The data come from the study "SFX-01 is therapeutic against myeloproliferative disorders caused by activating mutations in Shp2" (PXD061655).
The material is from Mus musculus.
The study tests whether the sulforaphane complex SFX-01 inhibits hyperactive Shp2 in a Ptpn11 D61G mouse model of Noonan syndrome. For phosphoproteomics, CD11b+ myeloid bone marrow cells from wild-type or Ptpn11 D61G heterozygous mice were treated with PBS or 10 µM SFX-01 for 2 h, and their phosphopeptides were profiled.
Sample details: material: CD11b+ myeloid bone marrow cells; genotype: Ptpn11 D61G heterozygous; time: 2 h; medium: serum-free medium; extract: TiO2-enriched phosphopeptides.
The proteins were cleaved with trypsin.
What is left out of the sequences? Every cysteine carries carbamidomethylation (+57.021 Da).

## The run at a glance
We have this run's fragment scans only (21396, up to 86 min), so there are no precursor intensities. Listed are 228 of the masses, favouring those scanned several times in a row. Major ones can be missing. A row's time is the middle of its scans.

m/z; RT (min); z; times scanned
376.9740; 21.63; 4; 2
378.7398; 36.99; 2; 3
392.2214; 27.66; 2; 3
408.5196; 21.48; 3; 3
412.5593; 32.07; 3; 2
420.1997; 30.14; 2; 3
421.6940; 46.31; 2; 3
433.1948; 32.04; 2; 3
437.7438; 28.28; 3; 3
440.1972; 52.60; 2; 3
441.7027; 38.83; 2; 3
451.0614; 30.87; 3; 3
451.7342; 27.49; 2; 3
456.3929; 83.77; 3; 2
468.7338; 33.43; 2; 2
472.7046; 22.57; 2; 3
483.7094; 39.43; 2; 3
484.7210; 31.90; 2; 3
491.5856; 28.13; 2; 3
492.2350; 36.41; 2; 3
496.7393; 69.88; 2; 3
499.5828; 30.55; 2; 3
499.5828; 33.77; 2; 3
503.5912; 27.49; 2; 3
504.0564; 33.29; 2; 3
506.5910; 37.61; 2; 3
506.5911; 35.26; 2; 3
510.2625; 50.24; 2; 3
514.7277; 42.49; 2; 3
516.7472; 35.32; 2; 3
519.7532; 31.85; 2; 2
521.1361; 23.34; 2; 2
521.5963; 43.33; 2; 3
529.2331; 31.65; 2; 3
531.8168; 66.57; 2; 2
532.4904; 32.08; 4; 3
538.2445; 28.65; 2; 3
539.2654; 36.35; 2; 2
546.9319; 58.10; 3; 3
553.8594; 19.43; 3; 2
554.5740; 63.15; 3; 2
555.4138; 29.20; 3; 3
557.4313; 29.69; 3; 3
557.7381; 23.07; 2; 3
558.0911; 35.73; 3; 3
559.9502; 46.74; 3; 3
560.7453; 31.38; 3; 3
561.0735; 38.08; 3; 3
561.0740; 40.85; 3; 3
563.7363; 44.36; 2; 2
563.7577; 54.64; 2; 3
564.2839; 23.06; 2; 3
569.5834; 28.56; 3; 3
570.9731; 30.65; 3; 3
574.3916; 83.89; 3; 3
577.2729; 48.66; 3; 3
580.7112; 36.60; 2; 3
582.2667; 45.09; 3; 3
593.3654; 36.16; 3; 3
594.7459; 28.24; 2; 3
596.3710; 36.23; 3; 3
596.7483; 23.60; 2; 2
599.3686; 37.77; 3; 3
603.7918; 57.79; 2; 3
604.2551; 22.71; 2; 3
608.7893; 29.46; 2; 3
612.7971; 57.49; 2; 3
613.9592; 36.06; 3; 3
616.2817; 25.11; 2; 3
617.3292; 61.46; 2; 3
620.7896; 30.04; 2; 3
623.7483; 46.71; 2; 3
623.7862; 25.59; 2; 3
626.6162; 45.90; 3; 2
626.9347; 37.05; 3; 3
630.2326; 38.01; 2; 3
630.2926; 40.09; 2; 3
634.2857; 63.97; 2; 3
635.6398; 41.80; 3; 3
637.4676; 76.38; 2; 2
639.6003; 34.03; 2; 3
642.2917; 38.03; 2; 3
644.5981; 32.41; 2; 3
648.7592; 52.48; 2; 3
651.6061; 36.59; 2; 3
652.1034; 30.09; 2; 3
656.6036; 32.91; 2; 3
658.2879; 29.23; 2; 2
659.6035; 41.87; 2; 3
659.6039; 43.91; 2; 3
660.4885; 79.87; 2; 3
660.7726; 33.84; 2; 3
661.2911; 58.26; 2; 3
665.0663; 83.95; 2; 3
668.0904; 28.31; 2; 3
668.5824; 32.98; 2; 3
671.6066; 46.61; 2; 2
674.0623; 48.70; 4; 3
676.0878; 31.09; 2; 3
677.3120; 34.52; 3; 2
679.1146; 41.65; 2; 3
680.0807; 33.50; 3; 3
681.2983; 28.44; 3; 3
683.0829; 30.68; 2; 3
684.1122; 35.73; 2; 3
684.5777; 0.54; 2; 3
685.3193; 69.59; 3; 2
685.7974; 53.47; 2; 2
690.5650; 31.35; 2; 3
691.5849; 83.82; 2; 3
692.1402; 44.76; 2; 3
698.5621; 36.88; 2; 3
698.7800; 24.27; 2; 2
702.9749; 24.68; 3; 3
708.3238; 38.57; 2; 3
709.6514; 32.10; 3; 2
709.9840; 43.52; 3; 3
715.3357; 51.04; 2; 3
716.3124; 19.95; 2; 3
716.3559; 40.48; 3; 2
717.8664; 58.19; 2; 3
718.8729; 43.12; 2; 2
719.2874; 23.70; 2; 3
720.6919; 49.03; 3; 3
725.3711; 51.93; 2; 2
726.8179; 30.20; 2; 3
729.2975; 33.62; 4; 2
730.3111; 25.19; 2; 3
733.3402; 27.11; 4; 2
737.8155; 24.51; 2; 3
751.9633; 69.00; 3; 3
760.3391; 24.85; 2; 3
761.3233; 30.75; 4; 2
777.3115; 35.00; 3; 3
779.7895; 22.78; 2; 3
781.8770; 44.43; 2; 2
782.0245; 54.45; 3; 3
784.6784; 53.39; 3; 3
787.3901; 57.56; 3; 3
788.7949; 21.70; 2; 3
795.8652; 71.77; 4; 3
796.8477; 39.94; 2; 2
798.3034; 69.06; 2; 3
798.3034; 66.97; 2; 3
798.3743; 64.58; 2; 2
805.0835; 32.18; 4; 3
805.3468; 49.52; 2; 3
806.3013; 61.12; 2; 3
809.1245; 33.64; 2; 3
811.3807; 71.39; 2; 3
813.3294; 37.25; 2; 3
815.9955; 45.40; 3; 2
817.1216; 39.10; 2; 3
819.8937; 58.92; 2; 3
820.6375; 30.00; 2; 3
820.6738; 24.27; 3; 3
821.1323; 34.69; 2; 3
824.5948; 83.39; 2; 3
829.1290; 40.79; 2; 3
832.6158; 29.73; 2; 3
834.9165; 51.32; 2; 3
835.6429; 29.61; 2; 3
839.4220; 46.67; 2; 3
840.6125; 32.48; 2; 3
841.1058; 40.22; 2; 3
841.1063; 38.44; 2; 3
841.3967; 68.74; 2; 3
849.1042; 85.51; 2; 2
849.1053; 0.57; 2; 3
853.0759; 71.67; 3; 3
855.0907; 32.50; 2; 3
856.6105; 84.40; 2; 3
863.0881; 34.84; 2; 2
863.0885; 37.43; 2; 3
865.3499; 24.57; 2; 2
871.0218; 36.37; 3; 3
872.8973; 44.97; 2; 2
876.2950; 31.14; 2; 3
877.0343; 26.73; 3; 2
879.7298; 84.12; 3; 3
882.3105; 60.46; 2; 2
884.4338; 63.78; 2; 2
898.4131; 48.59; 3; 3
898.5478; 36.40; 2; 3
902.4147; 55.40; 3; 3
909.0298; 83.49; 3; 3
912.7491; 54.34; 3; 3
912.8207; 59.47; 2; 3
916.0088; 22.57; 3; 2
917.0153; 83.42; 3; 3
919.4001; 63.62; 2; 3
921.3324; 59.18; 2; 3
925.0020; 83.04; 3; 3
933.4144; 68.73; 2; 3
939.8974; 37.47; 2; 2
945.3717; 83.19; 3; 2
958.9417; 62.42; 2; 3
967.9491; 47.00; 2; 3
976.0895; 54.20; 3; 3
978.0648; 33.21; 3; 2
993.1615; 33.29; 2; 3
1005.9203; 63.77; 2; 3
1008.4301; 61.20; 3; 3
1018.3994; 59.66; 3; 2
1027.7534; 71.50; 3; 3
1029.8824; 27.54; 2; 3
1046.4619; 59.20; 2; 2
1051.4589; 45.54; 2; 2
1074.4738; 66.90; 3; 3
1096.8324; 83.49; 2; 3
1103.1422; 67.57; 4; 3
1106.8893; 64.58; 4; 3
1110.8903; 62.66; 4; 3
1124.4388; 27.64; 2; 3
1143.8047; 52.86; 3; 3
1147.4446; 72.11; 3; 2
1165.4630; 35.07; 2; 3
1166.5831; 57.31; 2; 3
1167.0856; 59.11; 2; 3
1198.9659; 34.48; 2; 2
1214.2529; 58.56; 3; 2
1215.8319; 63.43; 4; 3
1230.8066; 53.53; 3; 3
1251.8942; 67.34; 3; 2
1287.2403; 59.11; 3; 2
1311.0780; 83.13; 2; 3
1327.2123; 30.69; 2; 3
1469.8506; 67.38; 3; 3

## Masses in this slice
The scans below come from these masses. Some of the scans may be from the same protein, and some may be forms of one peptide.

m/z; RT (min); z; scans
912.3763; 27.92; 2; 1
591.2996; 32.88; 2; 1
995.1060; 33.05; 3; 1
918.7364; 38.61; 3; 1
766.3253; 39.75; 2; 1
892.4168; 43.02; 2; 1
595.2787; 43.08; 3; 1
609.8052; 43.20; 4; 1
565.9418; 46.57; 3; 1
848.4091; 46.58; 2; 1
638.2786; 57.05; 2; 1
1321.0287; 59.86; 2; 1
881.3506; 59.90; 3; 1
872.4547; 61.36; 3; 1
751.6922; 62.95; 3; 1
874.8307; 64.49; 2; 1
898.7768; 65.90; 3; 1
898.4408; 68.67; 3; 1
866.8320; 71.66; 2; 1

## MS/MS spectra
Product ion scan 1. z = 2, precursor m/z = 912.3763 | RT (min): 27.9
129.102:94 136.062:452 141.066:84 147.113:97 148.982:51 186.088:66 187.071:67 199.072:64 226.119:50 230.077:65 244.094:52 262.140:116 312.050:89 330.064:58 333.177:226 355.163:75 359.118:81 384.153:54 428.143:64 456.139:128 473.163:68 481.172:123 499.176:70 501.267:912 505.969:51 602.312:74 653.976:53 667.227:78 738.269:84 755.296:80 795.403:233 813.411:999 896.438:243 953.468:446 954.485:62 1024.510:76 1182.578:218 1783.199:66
ID: ADGDNAGTAGT(ph)PGGTPAADK - 0.99
Source protein: SWI/SNF-related matrix-associated actin-dependent regulator of chromatin subfamily D member 2 (Smarcd2, Q99JR8)
Marked peaks: y1-H2O = 129.102 | y1 = 147.113 | int(NA) = 186.088 | b2 = 187.071 | int(DN) = 230.077 | b3 = 244.094 | y2 = 262.140 | y3 = 333.177 | int(PAAD) = 355.163 | b4 = 359.118 | b5-NH3 = 456.139 | b5 = 473.163 | y5 = 501.267 | y6 = 602.312 | b9-H2O = 755.296 | y9-H2O = 795.403 | y9 = 813.411 | y10-H3PO4 = 896.438 | y11-H3PO4 = 953.468 | y12-H3PO4 = 1024.510 | y14-H3PO4 = 1182.578

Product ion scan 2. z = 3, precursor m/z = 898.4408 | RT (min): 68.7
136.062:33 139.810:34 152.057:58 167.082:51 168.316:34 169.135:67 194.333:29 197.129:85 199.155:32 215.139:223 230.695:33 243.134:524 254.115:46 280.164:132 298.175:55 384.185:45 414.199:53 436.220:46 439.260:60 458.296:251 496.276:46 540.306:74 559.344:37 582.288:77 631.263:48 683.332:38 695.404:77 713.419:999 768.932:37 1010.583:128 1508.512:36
ID: IEIPVT(ph)PTSQSVPSS(ph)PSIPGTPTLK - 0.30; else IEIPVTPTSQS(ph)VPSS(ph)PSIPGTPTLK - 0.30; else IEIPVTPTS(ph)QSVPSS(ph)PSIPGTPTLK - 0.10; else IEIPVTPTSQSVPS(ph)S(ph)PSIPGTPTLK - 0.05; else other - 0.25
The peaks do not settle the modification site.
Source protein: mRNA (2'-O-methyladenosine-N(6)-)-methyltransferase (Pcif1, P59114), if the peptide is right
Marked peaks (best match): int(PV-CO) = 169.135 | int(PV) = 197.129 | a2 = 215.139 | b2 = 243.134 | int(PSI-H2O) = 280.164 | int(PSI) = 298.175 | int(PTSQ) = 414.199 | y4 = 458.296 | y11-H3PO4^2 = 540.306 | y5 = 559.344 | y7-H2O = 695.404 | y7 = 713.419 | y10 = 1010.583

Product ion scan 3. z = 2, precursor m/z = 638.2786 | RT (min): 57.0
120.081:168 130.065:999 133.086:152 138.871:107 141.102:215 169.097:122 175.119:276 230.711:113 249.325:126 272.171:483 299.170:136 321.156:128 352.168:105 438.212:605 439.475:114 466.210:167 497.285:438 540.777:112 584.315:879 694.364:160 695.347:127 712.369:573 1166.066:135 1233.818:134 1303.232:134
ID: (pyro)-QWS(ph)VQSGPAPR - 0.99
Source protein: Transmembrane channel-like protein 8 (Tmc8, Q7TN58)
Marked peaks: int(PA-CO) = 141.102 | int(PA) = 169.097 | y1 = 175.119 | y2 = 272.171 | b4-H3PO4 = 466.210 | y5 = 497.285 | y6 = 584.315 | y7-H2O = 694.364 | y7-NH3 = 695.347 | y7 = 712.369

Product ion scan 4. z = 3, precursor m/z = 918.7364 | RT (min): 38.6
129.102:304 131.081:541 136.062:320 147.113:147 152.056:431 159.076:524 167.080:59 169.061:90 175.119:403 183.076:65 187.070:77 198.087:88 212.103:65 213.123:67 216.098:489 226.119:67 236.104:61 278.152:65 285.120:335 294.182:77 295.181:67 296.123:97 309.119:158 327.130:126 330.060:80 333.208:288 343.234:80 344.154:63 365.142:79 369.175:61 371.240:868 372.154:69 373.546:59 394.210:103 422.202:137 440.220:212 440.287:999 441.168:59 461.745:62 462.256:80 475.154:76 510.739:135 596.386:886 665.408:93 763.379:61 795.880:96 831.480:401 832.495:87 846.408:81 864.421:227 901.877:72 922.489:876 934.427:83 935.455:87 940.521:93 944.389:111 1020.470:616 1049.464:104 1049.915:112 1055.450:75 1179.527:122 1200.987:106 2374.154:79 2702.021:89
ID: EGAS(ph)LLSHSPGTSSQSQPCS(ph)PKPVR - 0.35; else EGASLLSHS(ph)PGTSSQSQPCS(ph)PKPVR - 0.25; else EGASLLS(ph)HSPGTSSQSQPCS(ph)PKPVR - 0.20; else other - 0.20
The peaks do not settle the modification site.
Source protein: mRNA (2'-O-methyladenosine-N(6)-)-methyltransferase (Pcif1, P59114), if the peptide is right
Marked peaks (best match): a2 = 159.076 | b2-H2O = 169.061 | y1 = 175.119 | b2 = 187.070 | int(SQ-H2O) = 198.087 | int(SQ) = 216.098 | int(QP) = 226.119 | b4-H3PO4 = 327.130 | y6-H3PO4^2 = 333.208 | int(QSQ) = 344.154 | y3 = 371.240 | y8-H3PO4^2 = 461.745 | y8^2 = 510.739 | y5 = 596.386 | y6-H3PO4 = 665.408 | y6 = 763.379 | b9-H3PO4 = 864.421 | y8-H3PO4 = 922.489 | b9-H2O = 944.389 | y8 = 1020.470

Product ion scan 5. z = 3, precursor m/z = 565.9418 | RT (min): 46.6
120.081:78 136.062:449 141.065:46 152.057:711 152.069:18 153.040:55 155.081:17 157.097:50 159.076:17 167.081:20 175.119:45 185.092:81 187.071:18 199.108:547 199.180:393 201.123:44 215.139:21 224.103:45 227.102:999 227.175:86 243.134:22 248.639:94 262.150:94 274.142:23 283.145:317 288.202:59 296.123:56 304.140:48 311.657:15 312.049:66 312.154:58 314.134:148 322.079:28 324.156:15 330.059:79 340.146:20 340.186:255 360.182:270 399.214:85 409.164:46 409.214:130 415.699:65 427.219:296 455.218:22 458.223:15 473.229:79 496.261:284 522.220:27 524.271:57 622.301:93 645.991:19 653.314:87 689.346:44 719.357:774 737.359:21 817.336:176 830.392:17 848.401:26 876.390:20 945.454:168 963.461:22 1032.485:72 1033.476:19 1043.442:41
ID: LLPELSPEPGS(ph)PHSR - 0.99
Source protein: Transmembrane channel-like protein 8 (Tmc8, Q7TN58)
Marked peaks: y1 = 175.119 | a2 = 199.180 | b2 = 227.175 | y4^2 = 248.639 | y2 = 262.150 | y5-H3PO4^2 = 283.145 | int(SPE-H2O) = 296.123 | y6-H3PO4^2 = 311.657 | int(SPE) = 314.134 | int(PGS(ph)) = 322.079 | int(PEP) = 324.156 | int(LPE) = 340.186 | y7-H3PO4^2 = 360.182 | y3 = 399.214 | y7^2 = 409.164 | int(PELS) = 427.219 | y9-H3PO4^2 = 473.229 | y4 = 496.261 | y9^2 = 522.220 | int(PELSP) = 524.271 | y6-H3PO4 = 622.301 | int(PELSPE) = 653.314 | y7-H3PO4 = 719.357 | y7 = 817.336 | y8-H3PO4 = 848.401 | y9-H3PO4 = 945.454 | y10-H3PO4 = 1032.485 | y9 = 1043.442

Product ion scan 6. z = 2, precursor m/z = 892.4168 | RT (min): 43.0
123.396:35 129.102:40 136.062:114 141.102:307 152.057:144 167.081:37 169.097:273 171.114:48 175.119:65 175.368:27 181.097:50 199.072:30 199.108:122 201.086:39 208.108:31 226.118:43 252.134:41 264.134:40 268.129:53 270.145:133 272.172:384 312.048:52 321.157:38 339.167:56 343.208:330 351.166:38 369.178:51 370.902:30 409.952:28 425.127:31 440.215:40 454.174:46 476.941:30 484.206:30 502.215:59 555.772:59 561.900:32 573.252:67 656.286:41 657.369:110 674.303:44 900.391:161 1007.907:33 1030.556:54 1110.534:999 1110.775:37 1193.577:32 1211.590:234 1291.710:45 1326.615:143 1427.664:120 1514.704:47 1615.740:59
ID: APTSTDTPIY(ph)SQVAPR - 0.99
Source protein: Tyrosine-protein phosphatase non-receptor type 18 (Ptpn18, Q61152)
Marked peaks: a2 = 141.102 | b2 = 169.097 | int(VA) = 171.114 | y1 = 175.119 | int(PT-H2O) = 181.097 | int(PT) = 199.108 | b3-H2O = 252.134 | b3 = 270.145 | y2 = 272.172 | b4-H2O = 339.167 | y3 = 343.208 | b5-H2O = 440.215 | int(PIY(ph)) = 454.174 | int(PTSTD) = 502.215 | y9^2 = 555.772 | b6 = 573.252 | b7-H2O = 656.286 | y6 = 657.369 | b7 = 674.303 | y7 = 900.391 | y9 = 1110.534 | y10-H2O = 1193.577 | y10 = 1211.590 | y11 = 1326.615 | y12 = 1427.664 | y13 = 1514.704 | y14 = 1615.740

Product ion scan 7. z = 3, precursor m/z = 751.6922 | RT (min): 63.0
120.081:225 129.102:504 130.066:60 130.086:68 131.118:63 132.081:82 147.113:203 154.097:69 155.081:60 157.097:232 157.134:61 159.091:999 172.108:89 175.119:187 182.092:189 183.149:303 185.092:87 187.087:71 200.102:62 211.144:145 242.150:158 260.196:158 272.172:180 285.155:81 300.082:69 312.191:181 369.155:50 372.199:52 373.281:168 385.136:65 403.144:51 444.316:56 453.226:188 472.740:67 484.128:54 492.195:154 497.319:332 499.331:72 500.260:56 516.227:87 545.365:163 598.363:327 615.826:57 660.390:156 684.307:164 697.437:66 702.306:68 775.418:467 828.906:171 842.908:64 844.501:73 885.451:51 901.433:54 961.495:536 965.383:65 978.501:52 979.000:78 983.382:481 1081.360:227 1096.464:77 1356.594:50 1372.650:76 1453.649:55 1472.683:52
ID: none found

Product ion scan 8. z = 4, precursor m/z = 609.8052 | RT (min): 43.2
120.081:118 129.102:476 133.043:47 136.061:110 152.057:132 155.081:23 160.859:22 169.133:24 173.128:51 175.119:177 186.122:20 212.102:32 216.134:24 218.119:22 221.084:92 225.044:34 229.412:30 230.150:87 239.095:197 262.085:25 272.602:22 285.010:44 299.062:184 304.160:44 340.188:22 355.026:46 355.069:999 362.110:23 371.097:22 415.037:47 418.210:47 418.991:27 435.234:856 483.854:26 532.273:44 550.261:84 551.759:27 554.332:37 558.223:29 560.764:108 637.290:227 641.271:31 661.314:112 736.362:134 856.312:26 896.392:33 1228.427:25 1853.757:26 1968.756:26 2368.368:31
ID: VTKPNLTKPPS(ph)PVTCVSDPYR - 0.75; else VTKPNLT(ph)KPPSPVTCVSDPYR - 0.05; else VTKPNLTKPPSPVT(ph)CVSDPYR - 0.05; else other - 0.15
The peaks do not settle the modification site.
Source protein: Terminal uridylyltransferase 7 (Tut7, Q5BLK4)
Marked peaks (best match): immonium C(cam) = 133.043 | a2 = 173.128 | y1 = 175.119 | y3^2 = 218.119 | int(PPS(ph)) = 362.110 | y3-NH3 = 418.210 | y3 = 435.234 | y4 = 550.261 | int(PNLTK) = 554.332 | y5 = 637.290 | y6 = 736.362 | y7 = 896.392

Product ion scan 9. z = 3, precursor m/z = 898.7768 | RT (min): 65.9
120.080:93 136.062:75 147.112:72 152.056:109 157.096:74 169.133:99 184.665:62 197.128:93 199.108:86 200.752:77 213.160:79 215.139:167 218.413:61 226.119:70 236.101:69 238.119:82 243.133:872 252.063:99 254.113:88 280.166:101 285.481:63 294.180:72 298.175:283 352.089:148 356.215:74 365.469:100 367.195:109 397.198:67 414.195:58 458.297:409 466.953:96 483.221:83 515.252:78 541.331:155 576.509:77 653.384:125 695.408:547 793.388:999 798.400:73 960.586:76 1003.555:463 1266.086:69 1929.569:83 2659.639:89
ID: IEIPVTPTSQSVPSS(ph)PSIPGT(ph)PTLK picked at isotope +1 - 0.50; else IEIPVTPTSQSVPS(ph)SPSIPGT(ph)PTLK picked at isotope +1 - 0.20; else IEIPVTPTSQS(ph)VPSSPSIPGT(ph)PTLK picked at isotope +1 - 0.10; else other - 0.20
The peaks do not settle the modification site.
Source protein: mRNA (2'-O-methyladenosine-N(6)-)-methyltransferase (Pcif1, P59114), if the peptide is right
Marked peaks (best match): y1 = 147.112 | int(PV-CO) = 169.133 | int(PV) = 197.128 | int(TP) = 199.108 | a2 = 215.139 | b2 = 243.133 | int(PVT-H2O) = 280.166 | int(PVT) = 298.175 | int(PSS(ph)) = 352.089 | b3 = 356.215 | y7^2 = 397.198 | int(PTSQ) = 414.195 | y4 = 458.297 | y5-H3PO4 = 541.331 | b6 = 653.384 | y7-H3PO4 = 695.408 | y7 = 793.388

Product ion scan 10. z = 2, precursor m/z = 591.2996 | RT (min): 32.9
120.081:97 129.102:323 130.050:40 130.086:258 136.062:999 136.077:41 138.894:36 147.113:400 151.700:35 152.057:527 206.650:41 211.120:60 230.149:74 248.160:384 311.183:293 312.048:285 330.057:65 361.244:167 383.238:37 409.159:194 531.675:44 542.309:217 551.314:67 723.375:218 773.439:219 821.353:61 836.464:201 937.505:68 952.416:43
ID: ART(ph)PVSELTK - 0.90
Source protein: NEDD4-binding protein 1 (N4bp1, Q6A037)
Marked peaks: y1-H2O = 129.102 | y1-NH3 = 130.086 | y1 = 147.113 | b2-NH3 = 211.120 | y2-H2O = 230.149 | y2 = 248.160 | b3-H3PO4 = 311.183 | y3 = 361.244 | b3 = 409.159 | precursor-H3PO4^2 = 542.309 | b7-H3PO4 = 723.375 | y7 = 773.439 | b7 = 821.353 | b8-H3PO4 = 836.464 | b9-H3PO4 = 937.505

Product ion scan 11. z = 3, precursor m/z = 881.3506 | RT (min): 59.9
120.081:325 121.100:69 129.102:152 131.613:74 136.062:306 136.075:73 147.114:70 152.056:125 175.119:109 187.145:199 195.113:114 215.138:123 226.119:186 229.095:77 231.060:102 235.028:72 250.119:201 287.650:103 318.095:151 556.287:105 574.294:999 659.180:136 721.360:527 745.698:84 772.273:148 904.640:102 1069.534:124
ID: NYSETIEVDDS(ph)DEDDIFPTNSR picked at isotope +1 - 0.20; else NYS(ph)ETIEVDDSDEDDIFPTNSR picked at isotope +1 - 0.15; else NYSET(ph)IEVDDSDEDDIFPTNSR picked at isotope +1 - 0.10; else N(deam)Y(ph)SETIEVDDSDEDDIFPTNSR - 0.10; else other - 0.45
Source protein: Double-strand break repair protein MRE11 (Mre11, Q61216), if the peptide is right
Marked peaks (best match): immonium F = 120.081 | immonium Y = 136.075 | y1 = 175.119 | int(TI-CO) = 187.145 | int(TI) = 215.138 | int(DD) = 231.060 | a2 = 250.119 | y5^2 = 287.650 | y5-H2O = 556.287 | y5 = 574.294 | y6 = 721.360

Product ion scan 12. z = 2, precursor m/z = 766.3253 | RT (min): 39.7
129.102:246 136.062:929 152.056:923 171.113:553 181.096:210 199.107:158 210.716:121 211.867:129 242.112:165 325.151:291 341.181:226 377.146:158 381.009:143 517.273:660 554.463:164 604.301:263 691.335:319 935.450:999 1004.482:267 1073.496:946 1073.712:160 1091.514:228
ID: SGPTSS(ph)PFSSPASSR - 0.95
Source protein: Nuclear envelope pore membrane protein POM 121 (Pom121, Q8K3Z9)
Marked peaks: b3 = 242.112 | b4-H2O = 325.151 | y5 = 517.273 | y6 = 604.301 | y7 = 691.335 | y9 = 935.450 | y10-H3PO4 = 1004.482 | y11-H3PO4 = 1091.514

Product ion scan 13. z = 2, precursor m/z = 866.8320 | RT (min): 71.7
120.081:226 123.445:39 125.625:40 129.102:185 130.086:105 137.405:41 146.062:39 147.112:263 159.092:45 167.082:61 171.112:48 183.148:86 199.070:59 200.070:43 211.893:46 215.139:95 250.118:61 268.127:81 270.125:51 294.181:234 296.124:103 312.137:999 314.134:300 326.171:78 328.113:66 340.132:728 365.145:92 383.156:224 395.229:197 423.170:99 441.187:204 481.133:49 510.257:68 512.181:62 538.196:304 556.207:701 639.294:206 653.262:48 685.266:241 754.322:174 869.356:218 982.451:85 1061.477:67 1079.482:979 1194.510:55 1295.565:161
ID: (ac)-MS(ph)PTDPLDDEDTFK - 0.90
Source protein: Double-strand break repair protein MRE11 (Mre11, Q61216)
Marked peaks: immonium F = 120.081 | y1-H2O = 129.102 | y1-NH3 = 130.086 | a1 = 146.062 | y1 = 147.112 | y2 = 294.181 | int(PTD-H2O) = 296.124 | int(PTD) = 314.134 | int(DPL) = 326.171 | b3-H3PO4 = 340.132 | y3 = 395.229 | b4-H3PO4 = 441.187 | int(S(ph)PTD) = 481.133 | y4 = 510.257 | b5-H3PO4 = 556.207 | y5 = 639.294 | b6-H3PO4 = 653.262 | int(PLDDED) = 685.266 | y6 = 754.322 | y7 = 869.356 | y8 = 982.451 | y9-H2O = 1061.477 | y9 = 1079.482 | y10 = 1194.510 | y11 = 1295.565

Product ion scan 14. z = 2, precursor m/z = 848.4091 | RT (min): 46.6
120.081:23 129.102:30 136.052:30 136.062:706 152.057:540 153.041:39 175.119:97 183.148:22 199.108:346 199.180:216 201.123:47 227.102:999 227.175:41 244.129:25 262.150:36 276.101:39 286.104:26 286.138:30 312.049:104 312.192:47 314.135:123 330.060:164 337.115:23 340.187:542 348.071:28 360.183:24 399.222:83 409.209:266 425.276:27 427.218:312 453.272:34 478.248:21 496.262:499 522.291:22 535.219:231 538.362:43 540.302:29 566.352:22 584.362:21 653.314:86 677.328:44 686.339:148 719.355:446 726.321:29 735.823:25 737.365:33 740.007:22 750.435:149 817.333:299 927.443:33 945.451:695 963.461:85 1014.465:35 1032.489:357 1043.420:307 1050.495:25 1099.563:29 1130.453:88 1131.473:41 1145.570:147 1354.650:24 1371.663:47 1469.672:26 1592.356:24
Same neutral mass as scan 5, in a different charge state and at about the same time. Recurring here: scan 5's b2, y1, y2, y4, y7 and y9.
ID: LLPELSPEPGS(ph)PHSR - 0.99
Source protein: Transmembrane channel-like protein 8 (Tmc8, Q7TN58)
Marked peaks: y1 = 175.119 | int(PE-CO) = 199.108 | a2 = 199.180 | int(LS) = 201.123 | int(PE) = 227.102 | b2 = 227.175 | y2 = 262.150 | int(SPE) = 314.135 | int(LPE) = 340.187 | y7-H3PO4^2 = 360.183 | a4 = 425.276 | int(PELS) = 427.218 | b4 = 453.272 | y4-H2O = 478.248 | y4 = 496.262 | a5 = 538.362 | b5 = 566.352 | int(PELSPE) = 653.314 | y13-H3PO4^2 = 686.339 | y7-H3PO4 = 719.355 | y13-H2O^2 = 726.321 | b7 = 750.435 | y7 = 817.333 | y9-H3PO4 = 945.451 | y10-H3PO4 = 1032.489 | y9 = 1043.420 | y10 = 1130.453 | y11-H3PO4 = 1145.570 | y13-H3PO4 = 1371.663

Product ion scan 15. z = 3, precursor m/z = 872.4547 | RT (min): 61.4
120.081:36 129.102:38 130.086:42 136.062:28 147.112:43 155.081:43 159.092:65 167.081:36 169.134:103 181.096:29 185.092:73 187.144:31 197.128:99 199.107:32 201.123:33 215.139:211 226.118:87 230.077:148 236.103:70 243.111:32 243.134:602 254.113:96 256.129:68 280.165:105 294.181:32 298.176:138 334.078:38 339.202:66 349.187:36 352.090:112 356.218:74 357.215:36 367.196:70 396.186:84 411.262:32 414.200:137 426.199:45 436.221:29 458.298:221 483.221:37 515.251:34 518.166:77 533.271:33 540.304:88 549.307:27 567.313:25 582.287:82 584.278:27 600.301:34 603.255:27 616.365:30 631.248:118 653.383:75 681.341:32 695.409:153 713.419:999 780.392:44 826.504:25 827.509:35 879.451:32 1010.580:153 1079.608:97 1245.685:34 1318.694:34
ID: IEIPVTPTSQSVPSS(ph)PSIPGTPTLK picked at isotope +2 - 0.85; else other - 0.15
Source protein: mRNA (2'-O-methyladenosine-N(6)-)-methyltransferase (Pcif1, P59114)
Marked peaks: y1-H2O = 129.102 | y1-NH3 = 130.086 | y1 = 147.112 | int(PG) = 155.081 | int(PS-H2O) = 167.081 | int(PV-CO) = 169.134 | int(TP-H2O) = 181.096 | int(PS) = 185.092 | int(PV) = 197.128 | int(TP) = 199.107 | int(VT) = 201.123 | a2 = 215.139 | b2 = 243.134 | int(PGT) = 256.129 | int(PVT-H2O) = 280.165 | int(PVT) = 298.176 | int(PSS(ph)-H2O) = 334.078 | int(PSS(ph)) = 352.090 | b3 = 356.218 | y7^2 = 357.215 | int(IPVT) = 411.262 | int(PTSQ) = 414.200 | y4 = 458.298 | y11-H3PO4^2 = 540.304 | int(PGTPTL) = 567.313 | int(PTSQSV) = 600.301 | y6 = 616.365 | b6 = 653.383 | y13^2 = 681.341 | y7-H2O = 695.409 | y7 = 713.419 | y8 = 826.504 | y8 M+1 = 827.509 | y10 = 1010.580 | y11-H3PO4 = 1079.608

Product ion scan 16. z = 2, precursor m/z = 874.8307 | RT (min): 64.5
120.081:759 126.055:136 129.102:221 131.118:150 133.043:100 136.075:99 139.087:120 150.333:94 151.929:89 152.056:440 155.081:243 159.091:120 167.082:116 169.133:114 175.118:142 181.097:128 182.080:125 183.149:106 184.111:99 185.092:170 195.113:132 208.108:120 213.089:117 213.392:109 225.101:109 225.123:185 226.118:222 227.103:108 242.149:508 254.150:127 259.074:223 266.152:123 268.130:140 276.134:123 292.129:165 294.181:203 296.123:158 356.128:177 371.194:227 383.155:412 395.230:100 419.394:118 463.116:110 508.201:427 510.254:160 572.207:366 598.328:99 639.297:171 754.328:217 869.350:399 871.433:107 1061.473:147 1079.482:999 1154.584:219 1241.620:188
Against scan 13, this peptide measures about 16.00 Da heavier. Recurring here: scan 13's y2, y3, y4, y5, y6, y7 and y9.
ID: (ac)-M(ox)S(ph)PTDPLDDEDTFK - 0.98
Source protein: Double-strand break repair protein MRE11 (Mre11, Q61216)
Marked peaks: immonium F = 120.081 | y1-H2O = 129.102 | b2-H3PO4 = 259.074 | y2 = 294.181 | b3-H3PO4 = 356.128 | y3 = 395.230 | y4 = 510.254 | b5-H3PO4 = 572.207 | y5 = 639.297 | y6 = 754.328 | y7 = 869.350 | y9-H2O = 1061.473 | y9 = 1079.482

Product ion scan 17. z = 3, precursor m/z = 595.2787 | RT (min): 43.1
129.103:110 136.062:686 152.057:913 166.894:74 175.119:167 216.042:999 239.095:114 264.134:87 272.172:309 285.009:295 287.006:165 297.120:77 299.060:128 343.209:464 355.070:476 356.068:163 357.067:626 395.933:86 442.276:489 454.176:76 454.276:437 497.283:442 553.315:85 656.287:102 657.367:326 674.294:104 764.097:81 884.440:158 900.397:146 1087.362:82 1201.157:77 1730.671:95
The same neutral mass as scan 6, in a different charge state and at about the same time. The peaks in common include scan 6's b7, y1, y2, y3, y6 and y7.
ID: APTSTDTPIY(ph)SQVAPR - 0.90
Source protein: Tyrosine-protein phosphatase non-receptor type 18 (Ptpn18, Q61152)
Marked peaks: y1 = 175.119 | immonium Y(ph) = 216.042 | y2 = 272.172 | y3 = 343.209 | y4 = 442.276 | int(PIY(ph)) = 454.176 | y5-NH3 = 553.315 | b7-H2O = 656.287 | y6 = 657.367 | b7 = 674.294 | b9 = 884.440 | y7 = 900.397

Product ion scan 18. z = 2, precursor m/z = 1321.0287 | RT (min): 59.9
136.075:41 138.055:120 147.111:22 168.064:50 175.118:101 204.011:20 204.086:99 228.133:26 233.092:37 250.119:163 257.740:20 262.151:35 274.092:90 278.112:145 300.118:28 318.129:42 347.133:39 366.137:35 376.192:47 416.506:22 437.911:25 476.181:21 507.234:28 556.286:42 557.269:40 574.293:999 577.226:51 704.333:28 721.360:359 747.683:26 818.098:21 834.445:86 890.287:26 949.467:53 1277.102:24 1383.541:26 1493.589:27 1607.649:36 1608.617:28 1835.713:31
ID: NYSETIEVDDS(ph)DEDDIFPTNSR - 0.40; else NYS(ph)ETIEVDDSDEDDIFPTNSR - 0.25; else NYSET(ph)IEVDDSDEDDIFPTNSR - 0.20
The peaks do not settle the modification site.
Source protein: Double-strand break repair protein MRE11 (Mre11, Q61216)
Marked peaks (best match): immonium Y = 136.075 | y1 = 175.118 | a2 = 250.119 | y2 = 262.151 | b2 = 278.112 | int(SET-H2O) = 300.118 | int(SET) = 318.129 | b3-H2O = 347.133 | y3 = 376.192 | b4-H2O = 476.181 | y5-H2O = 556.286 | y5-NH3 = 557.269 | y5 = 574.293 | b5-H2O = 577.226 | y6-NH3 = 704.333 | y6 = 721.360 | y7 = 834.445 | y8 = 949.467 | y14-H3PO4 = 1607.649

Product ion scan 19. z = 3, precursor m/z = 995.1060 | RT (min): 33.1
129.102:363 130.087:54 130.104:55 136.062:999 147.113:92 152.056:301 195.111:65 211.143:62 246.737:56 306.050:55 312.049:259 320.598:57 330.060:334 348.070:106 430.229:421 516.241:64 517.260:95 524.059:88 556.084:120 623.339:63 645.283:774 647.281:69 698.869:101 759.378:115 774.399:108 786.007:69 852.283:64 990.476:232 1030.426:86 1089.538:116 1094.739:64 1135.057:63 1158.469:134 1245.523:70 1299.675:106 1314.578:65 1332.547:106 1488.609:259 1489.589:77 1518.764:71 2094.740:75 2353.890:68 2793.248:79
ID: TREEEPCQQSSSS(ph)PPLVTDKESPGEK picked at isotope +1 - 0.75; else TREEEPCQQSSS(ph)SPPLVTDKESPGEK picked at isotope +1 - 0.20
The peaks do not settle the modification site.
Source protein: Nuclear envelope pore membrane protein POM 121 (Pom121, Q8K3Z9)
Marked peaks (best match): y1-H2O = 129.102 | y1-NH3 = 130.087 | y1-H2O M+1 = 130.104 | y1 = 147.113 | int(PP) = 195.111 | int(PL) = 211.143 | y4 = 430.229 | b4 = 516.241 | y5 = 517.260 | int(PPLVTD) = 623.339 | b5 = 645.283 | y13^2 = 698.869 | y7 = 774.399 | y9 = 990.476 | b8 = 1030.426 | y10 = 1089.538 | b10 = 1245.523 | y12 = 1299.675 | b11 = 1332.547 | b13-H3PO4 = 1488.609

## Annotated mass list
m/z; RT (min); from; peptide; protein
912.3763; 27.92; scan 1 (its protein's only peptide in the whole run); ADGDNAGTAGT(ph)PGGTPAADK; Smarcd2 (rests on one peptide)
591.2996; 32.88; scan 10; ART(ph)PVSELTK; N4bp1
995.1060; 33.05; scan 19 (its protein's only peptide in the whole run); TREEEPCQQSSSS(ph)PPLVTDKESPGEK picked at isotope +1 (site uncertain); Pom121 (rests on one peptide)
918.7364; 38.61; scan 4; EGAS(ph)LLSHSPGTSSQSQPCS(ph)PKPVR (only a guess); Pcif1, if the peptide is right
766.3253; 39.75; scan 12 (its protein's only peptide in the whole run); SGPTSS(ph)PFSSPASSR; Pom121 (rests on one peptide)
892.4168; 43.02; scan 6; APTSTDTPIY(ph)SQVAPR; Ptpn18
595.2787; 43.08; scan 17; APTSTDTPIY(ph)SQVAPR; Ptpn18
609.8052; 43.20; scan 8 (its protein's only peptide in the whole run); VTKPNLTKPPS(ph)PVTCVSDPYR (site uncertain); Tut7 (rests on one peptide)
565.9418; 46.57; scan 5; LLPELSPEPGS(ph)PHSR; Tmc8
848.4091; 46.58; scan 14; LLPELSPEPGS(ph)PHSR; Tmc8
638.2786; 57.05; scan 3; (pyro)-QWS(ph)VQSGPAPR; Tmc8
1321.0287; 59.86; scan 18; NYSETIEVDDS(ph)DEDDIFPTNSR (site uncertain); Mre11
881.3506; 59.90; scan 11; NYSETIEVDDS(ph)DEDDIFPTNSR picked at isotope +1 (only a guess); Mre11, if the peptide is right
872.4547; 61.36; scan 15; IEIPVTPTSQSVPSS(ph)PSIPGTPTLK picked at isotope +2; Pcif1
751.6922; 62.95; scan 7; unknown; -
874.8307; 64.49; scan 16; (ac)-M(ox)S(ph)PTDPLDDEDTFK; Mre11
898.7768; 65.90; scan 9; IEIPVTPTSQSVPSS(ph)PSIPGT(ph)PTLK picked at isotope +1 (only a guess); Pcif1, if the peptide is right
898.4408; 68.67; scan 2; IEIPVT(ph)PTSQSVPSS(ph)PSIPGTPTLK (only a guess); Pcif1, if the peptide is right
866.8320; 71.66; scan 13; (ac)-MS(ph)PTDPLDDEDTFK; Mre11

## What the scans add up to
- Scans 3, 5 and 14: 2 peptides of Transmembrane channel-like protein 8 (Tmc8, Q7TN58). These scans cover residues 4-14 and 653-667 of its 722 residues.
- Scans 12 and 19: 2 peptides of Nuclear envelope pore membrane protein POM 121 (Pom121, Q8K3Z9). These scans cover residues 404-418 and 429-454 of its 1200 residues.
- Scans 13, 16 and 18: 2 peptides of Double-strand break repair protein MRE11 (Mre11, Q61216). These scans cover residues 1-14 and 638-659 of its 706 residues. Scan 11 may belong here too.